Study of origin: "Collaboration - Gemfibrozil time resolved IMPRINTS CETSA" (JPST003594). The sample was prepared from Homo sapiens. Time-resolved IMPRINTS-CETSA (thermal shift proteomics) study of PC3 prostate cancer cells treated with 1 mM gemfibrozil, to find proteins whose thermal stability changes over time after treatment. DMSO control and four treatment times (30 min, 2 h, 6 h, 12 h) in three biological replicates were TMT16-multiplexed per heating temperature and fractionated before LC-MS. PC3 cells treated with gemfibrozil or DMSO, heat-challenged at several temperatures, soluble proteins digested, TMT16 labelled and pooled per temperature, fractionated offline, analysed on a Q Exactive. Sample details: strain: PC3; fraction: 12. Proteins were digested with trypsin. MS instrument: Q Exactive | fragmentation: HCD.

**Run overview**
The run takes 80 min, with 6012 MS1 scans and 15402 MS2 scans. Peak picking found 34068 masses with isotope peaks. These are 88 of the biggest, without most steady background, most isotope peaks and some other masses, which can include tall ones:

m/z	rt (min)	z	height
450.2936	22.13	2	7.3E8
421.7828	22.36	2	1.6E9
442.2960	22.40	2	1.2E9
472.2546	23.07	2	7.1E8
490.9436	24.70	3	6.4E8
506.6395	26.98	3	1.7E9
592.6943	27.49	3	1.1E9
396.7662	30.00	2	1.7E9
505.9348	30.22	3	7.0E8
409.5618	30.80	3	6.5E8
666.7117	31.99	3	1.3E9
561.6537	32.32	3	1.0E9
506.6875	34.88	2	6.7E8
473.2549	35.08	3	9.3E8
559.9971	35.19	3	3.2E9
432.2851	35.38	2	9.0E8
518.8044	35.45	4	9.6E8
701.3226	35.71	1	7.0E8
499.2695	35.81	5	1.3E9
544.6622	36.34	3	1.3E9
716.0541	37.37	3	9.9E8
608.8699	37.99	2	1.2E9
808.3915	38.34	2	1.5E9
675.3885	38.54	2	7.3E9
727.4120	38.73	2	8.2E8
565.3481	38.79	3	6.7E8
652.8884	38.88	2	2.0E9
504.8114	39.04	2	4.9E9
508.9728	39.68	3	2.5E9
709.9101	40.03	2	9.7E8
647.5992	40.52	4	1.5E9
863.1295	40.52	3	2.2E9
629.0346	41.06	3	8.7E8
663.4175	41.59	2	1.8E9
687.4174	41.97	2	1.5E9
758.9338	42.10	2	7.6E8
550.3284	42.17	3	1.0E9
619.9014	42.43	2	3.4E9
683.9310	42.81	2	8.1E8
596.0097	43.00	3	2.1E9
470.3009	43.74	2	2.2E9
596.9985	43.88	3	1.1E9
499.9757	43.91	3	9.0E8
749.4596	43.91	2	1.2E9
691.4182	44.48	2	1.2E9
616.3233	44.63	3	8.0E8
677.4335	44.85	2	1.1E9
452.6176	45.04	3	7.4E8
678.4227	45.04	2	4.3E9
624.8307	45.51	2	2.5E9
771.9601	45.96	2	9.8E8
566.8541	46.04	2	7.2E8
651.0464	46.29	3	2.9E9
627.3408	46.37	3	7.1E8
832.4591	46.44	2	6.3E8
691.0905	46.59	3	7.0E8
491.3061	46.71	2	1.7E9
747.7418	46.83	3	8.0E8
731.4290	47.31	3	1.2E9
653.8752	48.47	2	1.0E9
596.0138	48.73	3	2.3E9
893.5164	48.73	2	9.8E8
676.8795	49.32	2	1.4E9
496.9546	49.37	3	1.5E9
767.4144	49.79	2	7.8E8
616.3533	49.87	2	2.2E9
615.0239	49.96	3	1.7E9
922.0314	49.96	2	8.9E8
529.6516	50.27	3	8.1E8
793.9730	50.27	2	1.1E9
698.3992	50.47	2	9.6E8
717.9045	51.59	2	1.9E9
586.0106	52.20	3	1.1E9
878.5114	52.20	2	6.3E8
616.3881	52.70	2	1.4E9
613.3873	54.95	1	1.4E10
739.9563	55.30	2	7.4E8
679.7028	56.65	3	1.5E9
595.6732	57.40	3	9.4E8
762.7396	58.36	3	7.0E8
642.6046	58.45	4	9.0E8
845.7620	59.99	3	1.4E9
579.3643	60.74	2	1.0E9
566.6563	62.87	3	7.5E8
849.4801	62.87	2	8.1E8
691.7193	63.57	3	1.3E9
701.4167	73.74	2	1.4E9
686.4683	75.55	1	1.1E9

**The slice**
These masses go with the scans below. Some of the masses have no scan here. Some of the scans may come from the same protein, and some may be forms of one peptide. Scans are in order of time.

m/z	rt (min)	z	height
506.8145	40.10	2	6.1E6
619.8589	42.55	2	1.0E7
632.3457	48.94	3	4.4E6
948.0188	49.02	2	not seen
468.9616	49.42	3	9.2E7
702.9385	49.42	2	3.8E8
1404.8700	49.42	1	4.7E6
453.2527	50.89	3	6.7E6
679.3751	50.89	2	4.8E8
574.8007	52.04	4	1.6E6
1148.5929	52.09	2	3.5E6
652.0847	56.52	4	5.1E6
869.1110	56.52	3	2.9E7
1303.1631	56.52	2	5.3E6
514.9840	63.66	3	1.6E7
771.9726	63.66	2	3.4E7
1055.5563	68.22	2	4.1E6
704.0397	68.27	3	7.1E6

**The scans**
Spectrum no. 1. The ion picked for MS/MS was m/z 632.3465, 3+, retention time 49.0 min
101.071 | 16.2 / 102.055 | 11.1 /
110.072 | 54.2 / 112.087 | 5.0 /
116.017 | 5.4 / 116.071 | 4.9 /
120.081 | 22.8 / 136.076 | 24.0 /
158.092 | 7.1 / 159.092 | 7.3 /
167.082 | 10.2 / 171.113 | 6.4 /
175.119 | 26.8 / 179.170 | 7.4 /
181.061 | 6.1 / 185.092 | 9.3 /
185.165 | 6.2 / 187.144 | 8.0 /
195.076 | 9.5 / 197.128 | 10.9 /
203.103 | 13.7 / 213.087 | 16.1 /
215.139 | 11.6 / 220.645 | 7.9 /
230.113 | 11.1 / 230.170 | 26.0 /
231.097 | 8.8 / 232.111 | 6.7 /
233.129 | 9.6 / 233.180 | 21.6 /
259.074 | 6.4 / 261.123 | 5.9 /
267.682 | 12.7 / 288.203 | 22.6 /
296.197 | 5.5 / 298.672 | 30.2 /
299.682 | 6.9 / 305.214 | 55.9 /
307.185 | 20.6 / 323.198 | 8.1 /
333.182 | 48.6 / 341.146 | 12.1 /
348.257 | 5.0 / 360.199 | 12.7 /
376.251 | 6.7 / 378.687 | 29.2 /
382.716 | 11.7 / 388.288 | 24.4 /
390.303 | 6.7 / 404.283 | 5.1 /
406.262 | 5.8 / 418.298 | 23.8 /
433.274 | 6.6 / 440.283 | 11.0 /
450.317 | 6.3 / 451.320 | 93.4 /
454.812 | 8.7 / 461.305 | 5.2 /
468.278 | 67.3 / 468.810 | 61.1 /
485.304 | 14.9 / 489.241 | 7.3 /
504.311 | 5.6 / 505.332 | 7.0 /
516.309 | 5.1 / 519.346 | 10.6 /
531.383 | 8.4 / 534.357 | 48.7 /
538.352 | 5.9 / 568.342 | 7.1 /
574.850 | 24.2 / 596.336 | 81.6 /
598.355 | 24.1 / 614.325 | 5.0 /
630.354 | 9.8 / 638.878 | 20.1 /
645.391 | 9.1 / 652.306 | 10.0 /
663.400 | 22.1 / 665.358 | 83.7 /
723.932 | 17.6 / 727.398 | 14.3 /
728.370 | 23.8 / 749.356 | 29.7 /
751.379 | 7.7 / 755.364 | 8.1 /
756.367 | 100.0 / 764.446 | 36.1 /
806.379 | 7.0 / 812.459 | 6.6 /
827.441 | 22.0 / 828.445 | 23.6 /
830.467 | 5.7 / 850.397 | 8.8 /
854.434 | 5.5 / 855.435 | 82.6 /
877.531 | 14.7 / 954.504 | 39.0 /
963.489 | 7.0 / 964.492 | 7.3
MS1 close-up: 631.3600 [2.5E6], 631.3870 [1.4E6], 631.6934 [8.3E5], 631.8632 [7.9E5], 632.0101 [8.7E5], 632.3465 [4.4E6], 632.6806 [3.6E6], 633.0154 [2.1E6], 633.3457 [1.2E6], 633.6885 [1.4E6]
Candidate: (+304.21)-YQC(+57.02)VVLTEM(+15.99)K(+304.21) (confidence 0.99)
Explained peaks: y1 (451.320) | y2 (598.355) | y2++ (299.682) | y3 (727.398) | y4 (828.445) | b1 (468.278) | b2 (596.336) | b3 (756.367) | b4 (855.435) | b5 (954.504) | y2-CH4SO (534.357) | y2-CH4SO++ (267.682) | y3-CH4SO (663.400) | y4-CH4SO (764.446) | y5-CH4SO (877.531) | a1 (440.283) | a2 (568.342) | a3 (728.370) | a4 (827.441) | Imm-Q (101.071) | Imm-E (102.055) | Imm-Y (136.076) | cleaved tag (305.214)

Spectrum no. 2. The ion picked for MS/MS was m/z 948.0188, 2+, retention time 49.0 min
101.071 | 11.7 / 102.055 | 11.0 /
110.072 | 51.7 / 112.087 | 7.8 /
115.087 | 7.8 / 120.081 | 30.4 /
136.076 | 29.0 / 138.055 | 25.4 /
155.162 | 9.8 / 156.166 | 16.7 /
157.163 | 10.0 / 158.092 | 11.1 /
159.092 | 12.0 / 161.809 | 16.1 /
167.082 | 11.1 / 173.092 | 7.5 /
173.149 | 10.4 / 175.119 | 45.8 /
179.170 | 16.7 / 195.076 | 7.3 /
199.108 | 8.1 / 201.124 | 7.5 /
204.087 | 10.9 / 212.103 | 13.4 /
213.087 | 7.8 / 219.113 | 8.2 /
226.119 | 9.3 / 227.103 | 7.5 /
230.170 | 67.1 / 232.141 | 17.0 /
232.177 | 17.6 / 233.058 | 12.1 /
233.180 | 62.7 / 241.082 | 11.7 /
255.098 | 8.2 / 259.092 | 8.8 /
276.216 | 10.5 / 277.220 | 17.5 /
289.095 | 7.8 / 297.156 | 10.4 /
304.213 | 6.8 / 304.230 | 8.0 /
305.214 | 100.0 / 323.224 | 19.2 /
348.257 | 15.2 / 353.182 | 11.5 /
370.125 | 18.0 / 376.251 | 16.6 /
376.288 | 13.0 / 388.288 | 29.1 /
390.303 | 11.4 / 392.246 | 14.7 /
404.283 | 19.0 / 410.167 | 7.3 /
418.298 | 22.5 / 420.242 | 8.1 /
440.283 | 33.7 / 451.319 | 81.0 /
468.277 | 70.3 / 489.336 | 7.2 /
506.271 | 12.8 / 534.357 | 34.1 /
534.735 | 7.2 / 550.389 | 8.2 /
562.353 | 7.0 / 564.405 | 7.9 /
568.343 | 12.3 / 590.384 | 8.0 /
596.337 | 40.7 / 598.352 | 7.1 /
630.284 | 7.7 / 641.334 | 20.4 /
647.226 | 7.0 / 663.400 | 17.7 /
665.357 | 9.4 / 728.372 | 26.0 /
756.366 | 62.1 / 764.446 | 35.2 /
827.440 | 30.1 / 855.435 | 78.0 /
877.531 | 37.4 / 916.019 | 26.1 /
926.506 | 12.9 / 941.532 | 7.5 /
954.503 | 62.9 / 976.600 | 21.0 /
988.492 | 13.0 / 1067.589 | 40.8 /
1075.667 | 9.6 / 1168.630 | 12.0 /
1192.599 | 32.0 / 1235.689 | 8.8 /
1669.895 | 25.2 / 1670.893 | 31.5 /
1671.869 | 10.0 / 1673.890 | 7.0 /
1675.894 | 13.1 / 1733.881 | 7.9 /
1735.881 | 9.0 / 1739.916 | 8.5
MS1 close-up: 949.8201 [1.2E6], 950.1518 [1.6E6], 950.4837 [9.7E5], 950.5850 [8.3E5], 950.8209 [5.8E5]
Same neutral mass as scan 1, in a different charge state and at about the same time. Shared peaks include that scan's b1, b2, b3, b4, b5, y1 and y2.
Candidate: (+304.21)-YQC(+57.02)VVLTEM(+15.99)K(+304.21) (confidence 0.99)
Explained peaks: y1 (451.319) | y2 (598.352) | y5 (941.532) | b1 (468.277) | b2 (596.337) | b3 (756.366) | b4 (855.435) | b5 (954.503) | b6 (1067.589) | b7 (1168.630) | y2-CH4SO (534.357) | y3-CH4SO (663.400) | y4-CH4SO (764.446) | y5-CH4SO (877.531) | y6-CH4SO (976.600) | y7-CH4SO (1075.667) | a1 (440.283) | a2 (568.343) | a3 (728.372) | a4 (827.440) | a5 (926.506) | precursor-CH4SO++ (916.019) | Imm-Q (101.071) | Imm-E (102.055) | Imm-Y (136.076) | cleaved tag (305.214)

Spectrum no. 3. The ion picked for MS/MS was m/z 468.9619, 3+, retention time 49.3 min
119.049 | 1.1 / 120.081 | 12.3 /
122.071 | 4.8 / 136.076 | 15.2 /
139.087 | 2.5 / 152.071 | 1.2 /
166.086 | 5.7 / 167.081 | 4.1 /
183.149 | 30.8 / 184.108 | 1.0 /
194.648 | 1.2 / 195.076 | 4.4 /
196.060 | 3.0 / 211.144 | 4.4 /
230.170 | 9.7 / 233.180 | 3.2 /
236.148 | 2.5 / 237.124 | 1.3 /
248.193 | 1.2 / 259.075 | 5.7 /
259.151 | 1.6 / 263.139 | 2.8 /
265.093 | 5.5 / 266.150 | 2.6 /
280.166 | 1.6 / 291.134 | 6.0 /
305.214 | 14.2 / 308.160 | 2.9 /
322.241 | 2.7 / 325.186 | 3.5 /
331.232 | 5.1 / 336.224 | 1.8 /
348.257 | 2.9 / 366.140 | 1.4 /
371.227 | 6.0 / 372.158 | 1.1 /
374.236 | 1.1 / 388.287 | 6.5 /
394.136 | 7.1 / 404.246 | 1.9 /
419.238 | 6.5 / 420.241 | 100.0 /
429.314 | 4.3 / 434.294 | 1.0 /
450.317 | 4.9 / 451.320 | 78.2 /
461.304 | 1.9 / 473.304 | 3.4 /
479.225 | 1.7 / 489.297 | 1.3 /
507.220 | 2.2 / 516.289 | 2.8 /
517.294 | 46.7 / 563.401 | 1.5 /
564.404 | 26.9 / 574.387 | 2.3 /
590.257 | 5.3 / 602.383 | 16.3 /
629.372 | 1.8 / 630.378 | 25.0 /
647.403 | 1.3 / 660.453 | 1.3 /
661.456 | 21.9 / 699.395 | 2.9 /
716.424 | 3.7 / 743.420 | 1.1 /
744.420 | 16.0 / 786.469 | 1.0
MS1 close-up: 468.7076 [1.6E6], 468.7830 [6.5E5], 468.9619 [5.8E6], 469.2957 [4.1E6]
Candidate: (+304.21)-DPLNPIK(+304.21) (confidence 0.99)
Explained peaks: y1 (451.320) | y2 (564.404) | y3 (661.456) | y3++ (331.232) | b1 (420.241) | b2 (517.294) | b3 (630.378) | b4 (744.420) | y1-NH3 (434.294) | a2 (489.297) | a3 (602.383) | a4 (716.424) | int. PL-CO (183.149) | int. PL (211.144) | int. PLN (325.186) | cleaved tag (305.214)

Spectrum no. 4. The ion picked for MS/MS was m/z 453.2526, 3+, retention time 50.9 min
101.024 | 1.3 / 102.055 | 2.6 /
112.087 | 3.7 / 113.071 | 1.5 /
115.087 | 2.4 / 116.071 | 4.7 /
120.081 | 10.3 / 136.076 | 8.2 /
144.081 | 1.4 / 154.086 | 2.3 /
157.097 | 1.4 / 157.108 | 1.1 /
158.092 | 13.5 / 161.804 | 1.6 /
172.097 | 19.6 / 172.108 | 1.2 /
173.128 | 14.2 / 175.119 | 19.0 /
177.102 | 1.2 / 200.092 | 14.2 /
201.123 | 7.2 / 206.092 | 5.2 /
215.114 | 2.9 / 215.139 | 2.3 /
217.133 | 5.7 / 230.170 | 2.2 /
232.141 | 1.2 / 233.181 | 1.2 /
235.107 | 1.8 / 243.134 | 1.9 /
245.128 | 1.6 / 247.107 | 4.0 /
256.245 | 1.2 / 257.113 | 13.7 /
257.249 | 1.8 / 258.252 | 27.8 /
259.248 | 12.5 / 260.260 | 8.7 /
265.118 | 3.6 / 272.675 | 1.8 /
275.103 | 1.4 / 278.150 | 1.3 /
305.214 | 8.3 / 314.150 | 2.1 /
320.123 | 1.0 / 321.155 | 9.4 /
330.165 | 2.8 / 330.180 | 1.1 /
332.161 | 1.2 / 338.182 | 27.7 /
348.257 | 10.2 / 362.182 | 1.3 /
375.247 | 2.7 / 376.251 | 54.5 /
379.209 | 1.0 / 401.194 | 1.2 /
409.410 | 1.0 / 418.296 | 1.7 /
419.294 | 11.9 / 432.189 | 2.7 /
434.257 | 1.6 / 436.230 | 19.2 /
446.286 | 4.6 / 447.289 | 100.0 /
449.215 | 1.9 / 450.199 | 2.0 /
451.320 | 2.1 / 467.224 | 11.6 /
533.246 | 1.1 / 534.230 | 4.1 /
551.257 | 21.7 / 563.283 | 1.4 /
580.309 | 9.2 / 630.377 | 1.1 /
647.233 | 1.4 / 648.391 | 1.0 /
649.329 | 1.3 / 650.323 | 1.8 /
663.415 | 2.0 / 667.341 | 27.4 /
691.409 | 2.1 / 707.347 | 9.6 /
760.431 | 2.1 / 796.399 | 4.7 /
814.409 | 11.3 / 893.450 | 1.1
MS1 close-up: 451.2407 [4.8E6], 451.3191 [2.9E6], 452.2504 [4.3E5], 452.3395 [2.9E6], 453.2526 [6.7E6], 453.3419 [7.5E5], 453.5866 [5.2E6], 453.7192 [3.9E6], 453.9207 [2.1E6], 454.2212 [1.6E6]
Candidate: (+304.21)-AAPFSLEYR (confidence 0.99)
Explained peaks: y1 (175.119) | y2 (338.182) | y3 (467.224) | y4 (580.309) | y5 (667.341) | y6 (814.409) | b1 (376.251) | b2 (447.289) | b4 (691.409) | y1-H2O (157.108) | y1-NH3 (158.092) | y2-NH3 (321.155) | y3-H2O (449.215) | y3-NH3 (450.199) | y4-NH3 (563.283) | y5-H2O (649.329) | y6-H2O (796.399) | y7-H2O (893.450) | b5-H2O (760.431) | a1 (348.257) | a2 (419.294) | a4 (663.415) | int. SL-CO (173.128) | int. SL (201.123) | int. LE-CO (215.139) | int. PF-CO (217.133) | int. FS (235.107) | int. LE (243.134) | int. PF (245.128) | int. PFS-H2O (314.150) | int. SLE (330.165) | int. PFS (332.161) | Imm-E (102.055) | Imm-R-NH3 (112.087) | Imm-F (120.081) | Imm-Y (136.076) | cleaved tag (305.214)

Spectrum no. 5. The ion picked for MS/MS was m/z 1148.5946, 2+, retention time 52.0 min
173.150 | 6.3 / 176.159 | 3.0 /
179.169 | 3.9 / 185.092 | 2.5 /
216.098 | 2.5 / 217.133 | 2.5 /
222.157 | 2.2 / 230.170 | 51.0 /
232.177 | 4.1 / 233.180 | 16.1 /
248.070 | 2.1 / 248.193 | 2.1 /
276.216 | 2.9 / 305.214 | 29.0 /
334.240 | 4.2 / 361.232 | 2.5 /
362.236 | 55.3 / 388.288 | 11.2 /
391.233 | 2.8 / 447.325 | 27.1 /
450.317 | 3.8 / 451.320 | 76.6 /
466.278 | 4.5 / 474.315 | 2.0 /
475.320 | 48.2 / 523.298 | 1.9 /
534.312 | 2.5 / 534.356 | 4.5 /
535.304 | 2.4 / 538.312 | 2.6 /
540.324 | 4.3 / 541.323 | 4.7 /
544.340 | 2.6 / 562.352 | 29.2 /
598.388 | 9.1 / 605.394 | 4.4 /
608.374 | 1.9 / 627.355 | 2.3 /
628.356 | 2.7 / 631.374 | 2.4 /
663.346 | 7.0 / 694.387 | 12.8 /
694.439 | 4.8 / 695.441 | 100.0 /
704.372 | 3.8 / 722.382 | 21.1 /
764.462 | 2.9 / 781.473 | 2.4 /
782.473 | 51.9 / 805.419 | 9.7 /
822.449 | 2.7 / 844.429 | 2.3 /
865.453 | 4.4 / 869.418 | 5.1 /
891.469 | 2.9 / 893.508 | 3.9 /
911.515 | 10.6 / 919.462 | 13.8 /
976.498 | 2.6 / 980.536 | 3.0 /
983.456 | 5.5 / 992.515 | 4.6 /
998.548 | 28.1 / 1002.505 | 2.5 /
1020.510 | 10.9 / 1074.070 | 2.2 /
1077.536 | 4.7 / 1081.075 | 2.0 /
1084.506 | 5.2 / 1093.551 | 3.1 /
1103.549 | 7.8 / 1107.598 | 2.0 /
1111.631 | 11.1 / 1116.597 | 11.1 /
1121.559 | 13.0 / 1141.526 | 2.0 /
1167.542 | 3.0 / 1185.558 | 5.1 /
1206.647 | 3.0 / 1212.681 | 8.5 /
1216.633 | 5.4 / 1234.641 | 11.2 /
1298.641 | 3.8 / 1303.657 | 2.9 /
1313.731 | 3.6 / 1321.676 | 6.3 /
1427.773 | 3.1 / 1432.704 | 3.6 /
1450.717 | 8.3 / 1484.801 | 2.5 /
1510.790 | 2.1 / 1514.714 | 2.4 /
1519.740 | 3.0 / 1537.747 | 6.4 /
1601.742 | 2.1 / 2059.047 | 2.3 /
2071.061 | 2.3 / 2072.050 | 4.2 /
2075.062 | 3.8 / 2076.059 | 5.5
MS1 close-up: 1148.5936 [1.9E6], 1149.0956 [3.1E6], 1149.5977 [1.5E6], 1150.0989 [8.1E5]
Candidate: (+304.21)-GISC(+57.02)M(+15.99)NTTLSESPFK(+304.21) (confidence 0.99)
Explained peaks: y1 (451.320) | y2 (598.388) | y3 (695.441) | y4 (782.473) | y5 (911.515) | y6 (998.548) | y7 (1111.631) | y8 (1212.681) | y9 (1313.731) | y10 (1427.773) | b1 (362.236) | b2 (475.320) | b3 (562.352) | b4 (722.382) | b5 (869.418) | b6 (983.456) | b7 (1084.506) | b8 (1185.558) | b9 (1298.641) | b11 (1514.714) | b12 (1601.742) | y4-H2O (764.462) | y5-H2O (893.508) | y6-H2O (980.536) | b3-H2O (544.340) | b4-H2O (704.372) | b5-CH4SO (805.419) | b6-CH4SO (919.462) | b7-CH4SO (1020.510) | b8-CH4SO (1121.559) | b8-H2O (1167.542) | b9-CH4SO (1234.641) | b10-CH4SO (1321.676) | b11-CH4SO (1450.717) | b12-CH4SO (1537.747) | a1 (334.240) | a2 (447.325) | a3 (534.356) | a4 (694.387) | precursor-CH4SO++ (1116.597) | int. SP (185.092) | int. NT (216.098) | int. SC(+57.02) (248.070) | cleaved tag (305.214)

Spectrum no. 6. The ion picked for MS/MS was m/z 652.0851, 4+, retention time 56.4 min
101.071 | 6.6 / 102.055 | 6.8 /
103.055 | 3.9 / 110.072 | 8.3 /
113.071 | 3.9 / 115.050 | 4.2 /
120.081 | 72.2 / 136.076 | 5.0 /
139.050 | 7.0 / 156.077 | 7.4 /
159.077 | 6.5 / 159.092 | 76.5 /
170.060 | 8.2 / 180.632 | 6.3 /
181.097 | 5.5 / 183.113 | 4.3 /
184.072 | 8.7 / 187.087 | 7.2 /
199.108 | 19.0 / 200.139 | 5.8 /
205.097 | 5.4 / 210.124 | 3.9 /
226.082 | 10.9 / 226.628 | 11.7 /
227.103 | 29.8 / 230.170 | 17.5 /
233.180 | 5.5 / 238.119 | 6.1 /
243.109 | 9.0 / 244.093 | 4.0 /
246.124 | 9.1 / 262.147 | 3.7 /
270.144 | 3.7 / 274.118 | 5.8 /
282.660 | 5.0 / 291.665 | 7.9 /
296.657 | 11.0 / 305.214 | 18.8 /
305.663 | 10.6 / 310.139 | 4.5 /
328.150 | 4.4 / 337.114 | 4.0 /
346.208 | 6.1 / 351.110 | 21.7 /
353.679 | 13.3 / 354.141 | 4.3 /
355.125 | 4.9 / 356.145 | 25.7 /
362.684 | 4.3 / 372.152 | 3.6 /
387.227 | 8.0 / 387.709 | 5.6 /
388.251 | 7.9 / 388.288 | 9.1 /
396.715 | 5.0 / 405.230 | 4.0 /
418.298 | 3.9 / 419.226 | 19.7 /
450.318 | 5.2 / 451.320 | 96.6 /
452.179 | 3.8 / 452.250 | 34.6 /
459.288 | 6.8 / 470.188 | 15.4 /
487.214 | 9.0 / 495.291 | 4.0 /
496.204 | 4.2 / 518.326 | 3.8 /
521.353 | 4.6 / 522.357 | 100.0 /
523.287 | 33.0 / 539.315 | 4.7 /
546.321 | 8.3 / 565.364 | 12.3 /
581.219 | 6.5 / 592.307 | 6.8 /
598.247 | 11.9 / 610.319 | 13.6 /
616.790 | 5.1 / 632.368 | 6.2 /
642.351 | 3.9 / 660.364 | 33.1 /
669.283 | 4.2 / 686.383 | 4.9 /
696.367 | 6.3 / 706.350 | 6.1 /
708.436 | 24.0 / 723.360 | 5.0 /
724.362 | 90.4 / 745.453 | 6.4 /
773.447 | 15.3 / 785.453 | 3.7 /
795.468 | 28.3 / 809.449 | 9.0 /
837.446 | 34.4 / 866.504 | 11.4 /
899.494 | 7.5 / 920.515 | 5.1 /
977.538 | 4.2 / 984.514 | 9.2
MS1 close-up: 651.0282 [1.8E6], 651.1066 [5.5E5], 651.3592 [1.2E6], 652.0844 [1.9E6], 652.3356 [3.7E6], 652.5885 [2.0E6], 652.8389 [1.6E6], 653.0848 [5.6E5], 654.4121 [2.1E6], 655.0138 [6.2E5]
Candidate: (+304.21)-M(+15.99)ASNIFGTPEENQASWAK(+304.21) (confidence 0.99)
Explained peaks: y1 (451.320) | y2 (522.357) | y3 (708.436) | y4 (795.468) | y5 (866.504) | b1 (452.250) | b2 (523.287) | b3 (610.319) | b4 (724.362) | b5 (837.446) | b6 (984.514) | y3-NH3++ (346.208) | y6-NH3 (977.538) | b2-CH4SO (459.288) | b3-CH4SO (546.321) | b3-H2O (592.307) | b4-CH4SO (660.364) | b4-H2O (706.350) | b5-CH4SO (773.447) | b6-CH4SO (920.515) | a2 (495.291) | a4 (696.367) | a5 (809.449) | int. AS (159.077) | int. TP-H2O (181.097) | int. TP (199.108) | int. FG (205.097) | int. EN-H2O (226.082) | int. PE (227.103) | int. NQ (243.109) | int. EN (244.093) | int. SW-CO (246.124) | int. SW (274.118) | int. TPE-H2O (310.139) | int. TPE (328.150) | int. ENQ-H2O (354.141) | int. PEE (356.145) | int. ENQ (372.152) | int. IFGT (419.226) | int. PEEN (470.188) | int. PEENQ (598.247) | int. PEENQA (669.283) | Imm-Q (101.071) | Imm-E (102.055) | Imm-F (120.081) | Imm-W (159.092) | cleaved tag (305.214)

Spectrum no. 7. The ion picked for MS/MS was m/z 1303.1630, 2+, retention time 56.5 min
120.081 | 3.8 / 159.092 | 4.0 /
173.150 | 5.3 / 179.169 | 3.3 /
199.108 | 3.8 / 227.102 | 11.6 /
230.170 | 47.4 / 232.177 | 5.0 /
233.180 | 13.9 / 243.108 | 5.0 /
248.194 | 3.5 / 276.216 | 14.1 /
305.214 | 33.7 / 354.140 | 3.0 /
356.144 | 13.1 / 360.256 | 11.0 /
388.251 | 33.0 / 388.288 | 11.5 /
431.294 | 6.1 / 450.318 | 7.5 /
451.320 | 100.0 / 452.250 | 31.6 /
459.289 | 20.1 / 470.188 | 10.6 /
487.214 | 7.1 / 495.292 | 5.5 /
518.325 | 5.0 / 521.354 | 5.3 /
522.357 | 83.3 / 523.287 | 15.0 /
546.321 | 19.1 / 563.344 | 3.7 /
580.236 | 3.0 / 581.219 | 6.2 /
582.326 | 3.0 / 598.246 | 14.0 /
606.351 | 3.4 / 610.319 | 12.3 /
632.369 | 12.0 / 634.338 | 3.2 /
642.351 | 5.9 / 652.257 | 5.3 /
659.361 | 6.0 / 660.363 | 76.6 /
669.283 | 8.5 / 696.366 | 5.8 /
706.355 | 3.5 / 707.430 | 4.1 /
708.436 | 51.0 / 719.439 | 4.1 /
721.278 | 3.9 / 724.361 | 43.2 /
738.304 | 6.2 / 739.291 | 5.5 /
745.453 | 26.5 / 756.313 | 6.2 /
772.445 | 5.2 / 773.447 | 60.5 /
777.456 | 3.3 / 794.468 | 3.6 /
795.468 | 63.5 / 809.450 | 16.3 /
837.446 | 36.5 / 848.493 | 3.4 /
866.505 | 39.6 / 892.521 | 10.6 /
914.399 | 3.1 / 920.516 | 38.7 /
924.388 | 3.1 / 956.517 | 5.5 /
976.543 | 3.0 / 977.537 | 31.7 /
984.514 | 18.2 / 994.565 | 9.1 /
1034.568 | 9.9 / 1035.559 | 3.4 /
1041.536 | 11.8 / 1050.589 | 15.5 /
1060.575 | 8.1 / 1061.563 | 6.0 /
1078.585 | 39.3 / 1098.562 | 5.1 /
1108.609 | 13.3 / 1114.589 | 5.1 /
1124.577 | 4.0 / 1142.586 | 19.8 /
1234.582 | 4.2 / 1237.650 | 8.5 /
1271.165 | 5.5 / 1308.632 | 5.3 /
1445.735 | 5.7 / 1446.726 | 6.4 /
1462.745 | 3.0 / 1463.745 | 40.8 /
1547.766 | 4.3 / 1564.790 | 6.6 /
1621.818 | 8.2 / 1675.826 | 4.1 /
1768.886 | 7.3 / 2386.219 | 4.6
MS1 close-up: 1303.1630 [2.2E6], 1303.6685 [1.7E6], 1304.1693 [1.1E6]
The same neutral mass as scan 6, in a different charge state and at about the same time. Recurring here: that scan's b4, b5, b6, y1, y2, y3, y4 and y5.
Candidate: (+304.21)-M(+15.99)ASNIFGTPEENQASWAK(+304.21) (confidence 0.99)
Explained peaks: y1 (451.320) | y2 (522.357) | y3 (708.436) | y4 (795.468) | y5 (866.505) | y6 (994.565) | y7 (1108.609) | y8 (1237.650) | y10 (1463.745) | y11 (1564.790) | y12 (1621.818) | y13 (1768.886) | b1 (452.250) | b2 (523.287) | b3 (610.319) | b4 (724.361) | b5 (837.446) | b6 (984.514) | b7 (1041.536) | b8 (1142.586) | y4-H2O (777.456) | y5-H2O (848.493) | y6-NH3 (977.537) | y10-H2O (1445.735) | y10-NH3 (1446.726) | y11-NH3 (1547.766) | b2-CH4SO (459.289) | b3-CH4SO (546.321) | b4-CH4SO (660.363) | b4-H2O (706.355) | b5-CH4SO (773.447) | b6-CH4SO (920.516) | b8-CH4SO (1078.585) | b8-H2O (1124.577) | b13-CH4SO (1675.826) | a2 (495.292) | a3 (582.326) | a4 (696.366) | a5 (809.450) | a6 (956.517) | a8 (1114.589) | precursor-CH4SO++ (1271.165) | int. TP (199.108) | int. PE (227.102) | int. NQ (243.108) | int. PEE (356.144) | int. PEEN (470.188) | int. PEENQ (598.246) | int. PEENQA (669.283) | Imm-F (120.081) | Imm-W (159.092) | cleaved tag (305.214)

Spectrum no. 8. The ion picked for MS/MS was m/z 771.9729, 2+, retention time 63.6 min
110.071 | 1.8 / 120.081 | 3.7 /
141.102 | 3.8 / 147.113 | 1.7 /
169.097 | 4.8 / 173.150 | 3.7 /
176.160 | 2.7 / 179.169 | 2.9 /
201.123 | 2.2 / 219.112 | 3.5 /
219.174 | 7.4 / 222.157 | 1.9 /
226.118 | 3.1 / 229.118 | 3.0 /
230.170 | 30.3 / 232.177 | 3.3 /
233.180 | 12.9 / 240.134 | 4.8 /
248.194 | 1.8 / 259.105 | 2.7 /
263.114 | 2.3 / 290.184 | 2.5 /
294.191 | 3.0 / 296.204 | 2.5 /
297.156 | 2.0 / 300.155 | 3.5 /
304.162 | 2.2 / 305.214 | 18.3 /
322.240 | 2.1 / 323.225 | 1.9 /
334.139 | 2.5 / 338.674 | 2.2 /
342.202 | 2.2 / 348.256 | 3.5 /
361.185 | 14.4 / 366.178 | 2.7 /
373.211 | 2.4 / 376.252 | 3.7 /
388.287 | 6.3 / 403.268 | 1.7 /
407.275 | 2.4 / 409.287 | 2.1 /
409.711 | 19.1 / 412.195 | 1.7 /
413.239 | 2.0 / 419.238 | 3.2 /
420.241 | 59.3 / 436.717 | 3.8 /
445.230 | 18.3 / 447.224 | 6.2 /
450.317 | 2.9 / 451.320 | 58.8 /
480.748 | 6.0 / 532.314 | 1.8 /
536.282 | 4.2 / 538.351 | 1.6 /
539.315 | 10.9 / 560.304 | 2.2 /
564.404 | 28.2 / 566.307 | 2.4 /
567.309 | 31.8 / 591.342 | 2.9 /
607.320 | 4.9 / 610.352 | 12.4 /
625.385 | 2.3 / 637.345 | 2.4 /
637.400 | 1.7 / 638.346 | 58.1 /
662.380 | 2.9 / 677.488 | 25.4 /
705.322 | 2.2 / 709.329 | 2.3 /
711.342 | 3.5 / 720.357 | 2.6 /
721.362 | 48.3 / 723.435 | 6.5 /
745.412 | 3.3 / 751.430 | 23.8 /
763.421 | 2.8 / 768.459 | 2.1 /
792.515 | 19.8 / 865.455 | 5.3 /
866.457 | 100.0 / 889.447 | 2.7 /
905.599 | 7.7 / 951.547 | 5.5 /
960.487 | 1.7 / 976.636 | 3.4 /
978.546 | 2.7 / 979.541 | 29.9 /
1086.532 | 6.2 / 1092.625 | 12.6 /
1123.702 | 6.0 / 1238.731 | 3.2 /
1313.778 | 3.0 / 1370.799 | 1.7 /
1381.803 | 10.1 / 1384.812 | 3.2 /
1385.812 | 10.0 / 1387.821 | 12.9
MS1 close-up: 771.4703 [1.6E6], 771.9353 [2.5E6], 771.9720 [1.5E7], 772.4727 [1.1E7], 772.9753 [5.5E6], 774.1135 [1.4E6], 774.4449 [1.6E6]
Candidate: (+304.21)-DFAIDIIK(+304.21) (confidence 0.99)
Explained peaks: y1 (451.320) | y2 (564.404) | y3 (677.488) | y4 (792.515) | y5 (905.599) | y6 (976.636) | y7 (1123.702) | b1 (420.241) | b2 (567.309) | b3 (638.346) | b4 (751.430) | b5 (866.457) | b6 (979.541) | b7 (1092.625) | a2 (539.315) | a3 (610.352) | a4 (723.435) | a6 (951.547) | int. ID-CO (201.123) | int. FA (219.112) | int. ID (229.118) | int. AID (300.155) | int. IDI (342.202) | int. AIDI (413.239) | int. FAID (447.224) | Imm-F (120.081) | cleaved tag (305.214)

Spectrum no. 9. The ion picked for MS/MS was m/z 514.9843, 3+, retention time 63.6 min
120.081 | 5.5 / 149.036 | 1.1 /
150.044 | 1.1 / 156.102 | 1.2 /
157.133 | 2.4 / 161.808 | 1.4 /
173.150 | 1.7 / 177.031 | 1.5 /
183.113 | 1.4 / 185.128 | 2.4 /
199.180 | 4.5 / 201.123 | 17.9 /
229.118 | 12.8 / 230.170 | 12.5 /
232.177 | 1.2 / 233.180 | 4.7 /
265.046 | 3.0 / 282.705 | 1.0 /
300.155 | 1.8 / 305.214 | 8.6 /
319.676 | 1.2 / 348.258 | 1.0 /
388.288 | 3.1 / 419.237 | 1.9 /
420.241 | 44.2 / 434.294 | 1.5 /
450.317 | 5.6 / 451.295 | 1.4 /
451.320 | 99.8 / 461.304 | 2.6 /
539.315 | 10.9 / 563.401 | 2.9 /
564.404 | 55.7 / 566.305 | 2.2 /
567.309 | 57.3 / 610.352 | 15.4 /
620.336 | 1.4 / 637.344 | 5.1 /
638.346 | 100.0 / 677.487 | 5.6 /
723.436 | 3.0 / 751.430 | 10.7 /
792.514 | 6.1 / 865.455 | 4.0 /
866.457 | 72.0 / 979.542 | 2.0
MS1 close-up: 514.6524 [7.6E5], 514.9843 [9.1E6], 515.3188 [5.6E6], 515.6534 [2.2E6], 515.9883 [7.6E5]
The same neutral mass as scan 8, in a different charge state and at about the same time. Shared peaks include scan 8's b3, b4, b5, b6, y1, y2, y3 and y4.
Candidate: (+304.21)-DFAIDIIK(+304.21) (confidence 0.99)
Explained peaks: y1 (451.320) | y2 (564.404) | y2++ (282.705) | y3 (677.487) | y4 (792.514) | b1 (420.241) | b2 (567.309) | b3 (638.346) | b4 (751.430) | b5 (866.457) | b6 (979.542) | y1-NH3 (434.294) | b3-H2O (620.336) | a2 (539.315) | a3 (610.352) | a4 (723.436) | int. AI-CO (157.133) | int. AI (185.128) | int. ID-CO (201.123) | int. ID (229.118) | int. AID (300.155) | Imm-F (120.081) | cleaved tag (305.214)

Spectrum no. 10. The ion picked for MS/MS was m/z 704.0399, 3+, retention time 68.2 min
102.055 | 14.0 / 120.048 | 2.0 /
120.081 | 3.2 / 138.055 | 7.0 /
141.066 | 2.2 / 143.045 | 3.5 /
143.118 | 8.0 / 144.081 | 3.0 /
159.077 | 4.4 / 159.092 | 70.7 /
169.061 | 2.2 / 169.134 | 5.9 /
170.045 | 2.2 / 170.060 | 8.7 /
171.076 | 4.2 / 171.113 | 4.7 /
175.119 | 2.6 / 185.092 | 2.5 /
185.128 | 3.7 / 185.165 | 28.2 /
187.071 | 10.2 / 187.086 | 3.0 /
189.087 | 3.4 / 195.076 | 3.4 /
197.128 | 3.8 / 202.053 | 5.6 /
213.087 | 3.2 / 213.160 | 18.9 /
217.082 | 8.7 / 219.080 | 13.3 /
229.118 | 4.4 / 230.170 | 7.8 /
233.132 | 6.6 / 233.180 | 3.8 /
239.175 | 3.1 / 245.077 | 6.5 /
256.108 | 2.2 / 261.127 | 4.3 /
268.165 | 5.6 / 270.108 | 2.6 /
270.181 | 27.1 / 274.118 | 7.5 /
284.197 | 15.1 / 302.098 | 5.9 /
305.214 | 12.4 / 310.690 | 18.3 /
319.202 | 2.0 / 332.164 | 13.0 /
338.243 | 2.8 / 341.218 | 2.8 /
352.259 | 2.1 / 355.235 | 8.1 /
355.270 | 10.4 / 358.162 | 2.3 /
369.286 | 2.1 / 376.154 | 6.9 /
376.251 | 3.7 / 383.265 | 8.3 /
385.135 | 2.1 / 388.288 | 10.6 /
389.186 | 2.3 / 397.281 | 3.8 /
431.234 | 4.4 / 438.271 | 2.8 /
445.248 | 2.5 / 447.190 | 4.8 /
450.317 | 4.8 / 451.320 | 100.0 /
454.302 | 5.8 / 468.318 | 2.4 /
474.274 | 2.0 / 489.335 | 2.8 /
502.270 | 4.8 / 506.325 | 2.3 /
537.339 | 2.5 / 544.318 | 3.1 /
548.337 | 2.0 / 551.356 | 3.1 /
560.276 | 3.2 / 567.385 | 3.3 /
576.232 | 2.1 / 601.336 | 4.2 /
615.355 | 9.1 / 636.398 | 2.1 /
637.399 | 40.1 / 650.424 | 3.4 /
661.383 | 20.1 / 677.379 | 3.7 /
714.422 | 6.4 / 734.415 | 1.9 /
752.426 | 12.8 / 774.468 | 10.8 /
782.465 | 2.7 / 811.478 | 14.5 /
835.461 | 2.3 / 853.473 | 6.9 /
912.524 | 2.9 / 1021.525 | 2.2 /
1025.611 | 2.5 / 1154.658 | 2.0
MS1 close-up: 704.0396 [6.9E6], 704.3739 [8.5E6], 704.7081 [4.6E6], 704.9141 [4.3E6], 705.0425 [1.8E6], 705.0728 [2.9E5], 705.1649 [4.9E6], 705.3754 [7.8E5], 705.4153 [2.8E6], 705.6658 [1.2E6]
Candidate: VLGILAM(+15.99)IDEGETDWK(+304.21) (confidence 0.99)
Explained peaks: y1 (451.320) | y2 (637.399) | y2++ (319.202) | y3 (752.426) | y4 (853.473) | b2 (213.160) | b3 (270.181) | b4 (383.265) | b6 (567.385) | b7 (714.422) | y2-NH3++ (310.690) | y3-H2O (734.415) | y4-H2O (835.461) | y6-H2O (1021.525) | b7-CH4SO (650.424) | a2 (185.165) | a4 (355.270) | int. LG-CO (143.118) | int. EG-CO (159.077) | int. EG-H2O (169.061) | int. LG (171.113) | int. LA (185.128) | int. EG (187.071) | int. TD-CO (189.087) | int. TD (217.082) | int. AM(+15.99) (219.080) | int. ID (229.118) | int. M(+15.99)I-CO (233.132) | int. DE (245.077) | int. M(+15.99)I (261.127) | int. LGI (284.197) | int. DEG (302.098) | int. LAM(+15.99) (332.164) | int. GILA (355.235) | int. IDE (358.162) | int. M(+15.99)ID (376.154) | int. LGIL (397.281) | int. ILAM(+15.99) (445.248) | int. AM(+15.99)ID (447.190) | Imm-E (102.055) | Imm-W (159.092) | cleaved tag (305.214)

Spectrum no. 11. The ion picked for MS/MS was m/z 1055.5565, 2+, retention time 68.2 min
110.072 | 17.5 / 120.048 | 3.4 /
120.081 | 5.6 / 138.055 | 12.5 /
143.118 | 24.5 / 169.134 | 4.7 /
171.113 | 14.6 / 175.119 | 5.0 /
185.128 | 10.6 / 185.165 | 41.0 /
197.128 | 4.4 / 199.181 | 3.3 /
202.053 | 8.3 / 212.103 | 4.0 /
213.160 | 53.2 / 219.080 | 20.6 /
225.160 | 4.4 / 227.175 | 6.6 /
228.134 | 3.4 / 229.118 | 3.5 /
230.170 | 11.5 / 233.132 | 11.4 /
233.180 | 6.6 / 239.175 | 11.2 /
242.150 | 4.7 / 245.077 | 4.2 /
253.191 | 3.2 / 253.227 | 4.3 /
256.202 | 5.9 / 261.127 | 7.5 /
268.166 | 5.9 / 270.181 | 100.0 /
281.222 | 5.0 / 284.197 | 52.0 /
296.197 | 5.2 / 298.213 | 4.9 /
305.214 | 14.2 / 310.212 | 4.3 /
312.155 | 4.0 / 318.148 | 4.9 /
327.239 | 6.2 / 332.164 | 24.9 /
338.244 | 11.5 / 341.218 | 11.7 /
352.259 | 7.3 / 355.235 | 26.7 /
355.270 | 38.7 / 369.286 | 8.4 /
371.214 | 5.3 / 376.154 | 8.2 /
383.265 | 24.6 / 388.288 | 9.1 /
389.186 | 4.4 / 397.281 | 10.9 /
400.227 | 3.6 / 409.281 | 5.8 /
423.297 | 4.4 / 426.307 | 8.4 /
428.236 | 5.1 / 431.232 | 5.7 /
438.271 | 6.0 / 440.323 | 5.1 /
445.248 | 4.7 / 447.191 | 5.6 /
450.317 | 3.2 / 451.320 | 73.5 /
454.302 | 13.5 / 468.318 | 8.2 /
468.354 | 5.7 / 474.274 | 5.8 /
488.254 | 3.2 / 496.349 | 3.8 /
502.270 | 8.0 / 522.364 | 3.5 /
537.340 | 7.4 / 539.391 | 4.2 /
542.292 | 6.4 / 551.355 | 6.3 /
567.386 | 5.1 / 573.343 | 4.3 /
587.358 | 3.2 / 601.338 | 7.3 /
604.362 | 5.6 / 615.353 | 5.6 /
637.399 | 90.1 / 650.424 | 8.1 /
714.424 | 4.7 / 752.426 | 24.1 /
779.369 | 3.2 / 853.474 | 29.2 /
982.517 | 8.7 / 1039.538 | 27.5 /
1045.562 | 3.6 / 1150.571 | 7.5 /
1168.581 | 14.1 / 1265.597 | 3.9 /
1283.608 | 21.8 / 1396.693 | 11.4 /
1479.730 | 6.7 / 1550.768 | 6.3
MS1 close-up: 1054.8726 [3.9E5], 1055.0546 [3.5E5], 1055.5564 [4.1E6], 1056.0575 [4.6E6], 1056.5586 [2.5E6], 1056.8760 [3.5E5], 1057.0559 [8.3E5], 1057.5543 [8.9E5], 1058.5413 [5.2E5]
The same neutral mass as scan 10, in a different charge state and at about the same time. Recurring here: scan 10's b3, b4, b6, b7, y1, y2, y3 and y4.
Candidate: VLGILAM(+15.99)IDEGETDWK(+304.21) (confidence 0.99)
Explained peaks: y1 (451.320) | y2 (637.399) | y3 (752.426) | y4 (853.474) | y5 (982.517) | y6 (1039.538) | y7 (1168.581) | y8 (1283.608) | y9 (1396.693) | b2 (213.160) | b3 (270.181) | b4 (383.265) | b5 (496.349) | b6 (567.386) | b7 (714.424) | y7-H2O (1150.571) | y8-H2O (1265.597) | y10-CH4SO (1479.730) | y11-CH4SO (1550.768) | b7-CH4SO (650.424) | a2 (185.165) | a4 (355.270) | a5 (468.354) | a6 (539.391) | int. LG-CO (143.118) | int. LG (171.113) | int. LA (185.128) | int. IL-CO (199.181) | int. AM(+15.99) (219.080) | int. IL (227.175) | int. ID (229.118) | int. M(+15.99)I-CO (233.132) | int. DE (245.077) | int. M(+15.99)I (261.127) | int. LGI (284.197) | int. ILA (298.213) | int. LAM(+15.99) (332.164) | int. GILA (355.235) | int. M(+15.99)ID (376.154) | int. LGIL (397.281) | int. ILAM(+15.99) (445.248) | int. AM(+15.99)ID (447.191) | cleaved tag (305.214)

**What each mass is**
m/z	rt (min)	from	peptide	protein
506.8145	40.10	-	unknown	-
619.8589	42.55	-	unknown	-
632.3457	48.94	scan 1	(+304.21)-YQC(+57.02)VVLTEM(+15.99)K(+304.21)	UBA6
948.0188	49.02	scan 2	(+304.21)-YQC(+57.02)VVLTEM(+15.99)K(+304.21)	UBA6
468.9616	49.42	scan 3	(+304.21)-DPLNPIK(+304.21)	PPA1
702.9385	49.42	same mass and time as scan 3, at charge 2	(+304.21)-DPLNPIK(+304.21)	PPA1
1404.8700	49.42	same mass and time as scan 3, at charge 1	(+304.21)-DPLNPIK(+304.21)	PPA1
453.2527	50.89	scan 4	(+304.21)-AAPFSLEYR	PPA1
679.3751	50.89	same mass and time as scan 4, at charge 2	(+304.21)-AAPFSLEYR	PPA1
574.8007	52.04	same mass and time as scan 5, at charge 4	(+304.21)-GISC(+57.02)M(+15.99)NTTLSESPFK(+304.21)	PPA1
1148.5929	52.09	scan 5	(+304.21)-GISC(+57.02)M(+15.99)NTTLSESPFK(+304.21)	PPA1
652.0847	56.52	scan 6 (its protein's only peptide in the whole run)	(+304.21)-M(+15.99)ASNIFGTPEENQASWAK(+304.21)	JPT1 (rests on one peptide)
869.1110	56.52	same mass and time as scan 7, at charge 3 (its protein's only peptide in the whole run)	(+304.21)-M(+15.99)ASNIFGTPEENQASWAK(+304.21)	JPT1 (rests on one peptide)
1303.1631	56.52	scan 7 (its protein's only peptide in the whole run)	(+304.21)-M(+15.99)ASNIFGTPEENQASWAK(+304.21)	JPT1 (rests on one peptide)
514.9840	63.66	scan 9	(+304.21)-DFAIDIIK(+304.21)	PPA1
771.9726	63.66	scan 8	(+304.21)-DFAIDIIK(+304.21)	PPA1
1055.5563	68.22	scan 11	VLGILAM(+15.99)IDEGETDWK(+304.21)	PPA1
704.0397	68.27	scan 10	VLGILAM(+15.99)IDEGETDWK(+304.21)	PPA1

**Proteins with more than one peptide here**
- Scans 3, 4, 5, 8, 9, 10 and 11: 5 peptides of Inorganic pyrophosphatase (PPA1, Q15181). These scans cover residues 10-18, 64-70, 140-155, 214-221 and 239-253 of its 289 residues.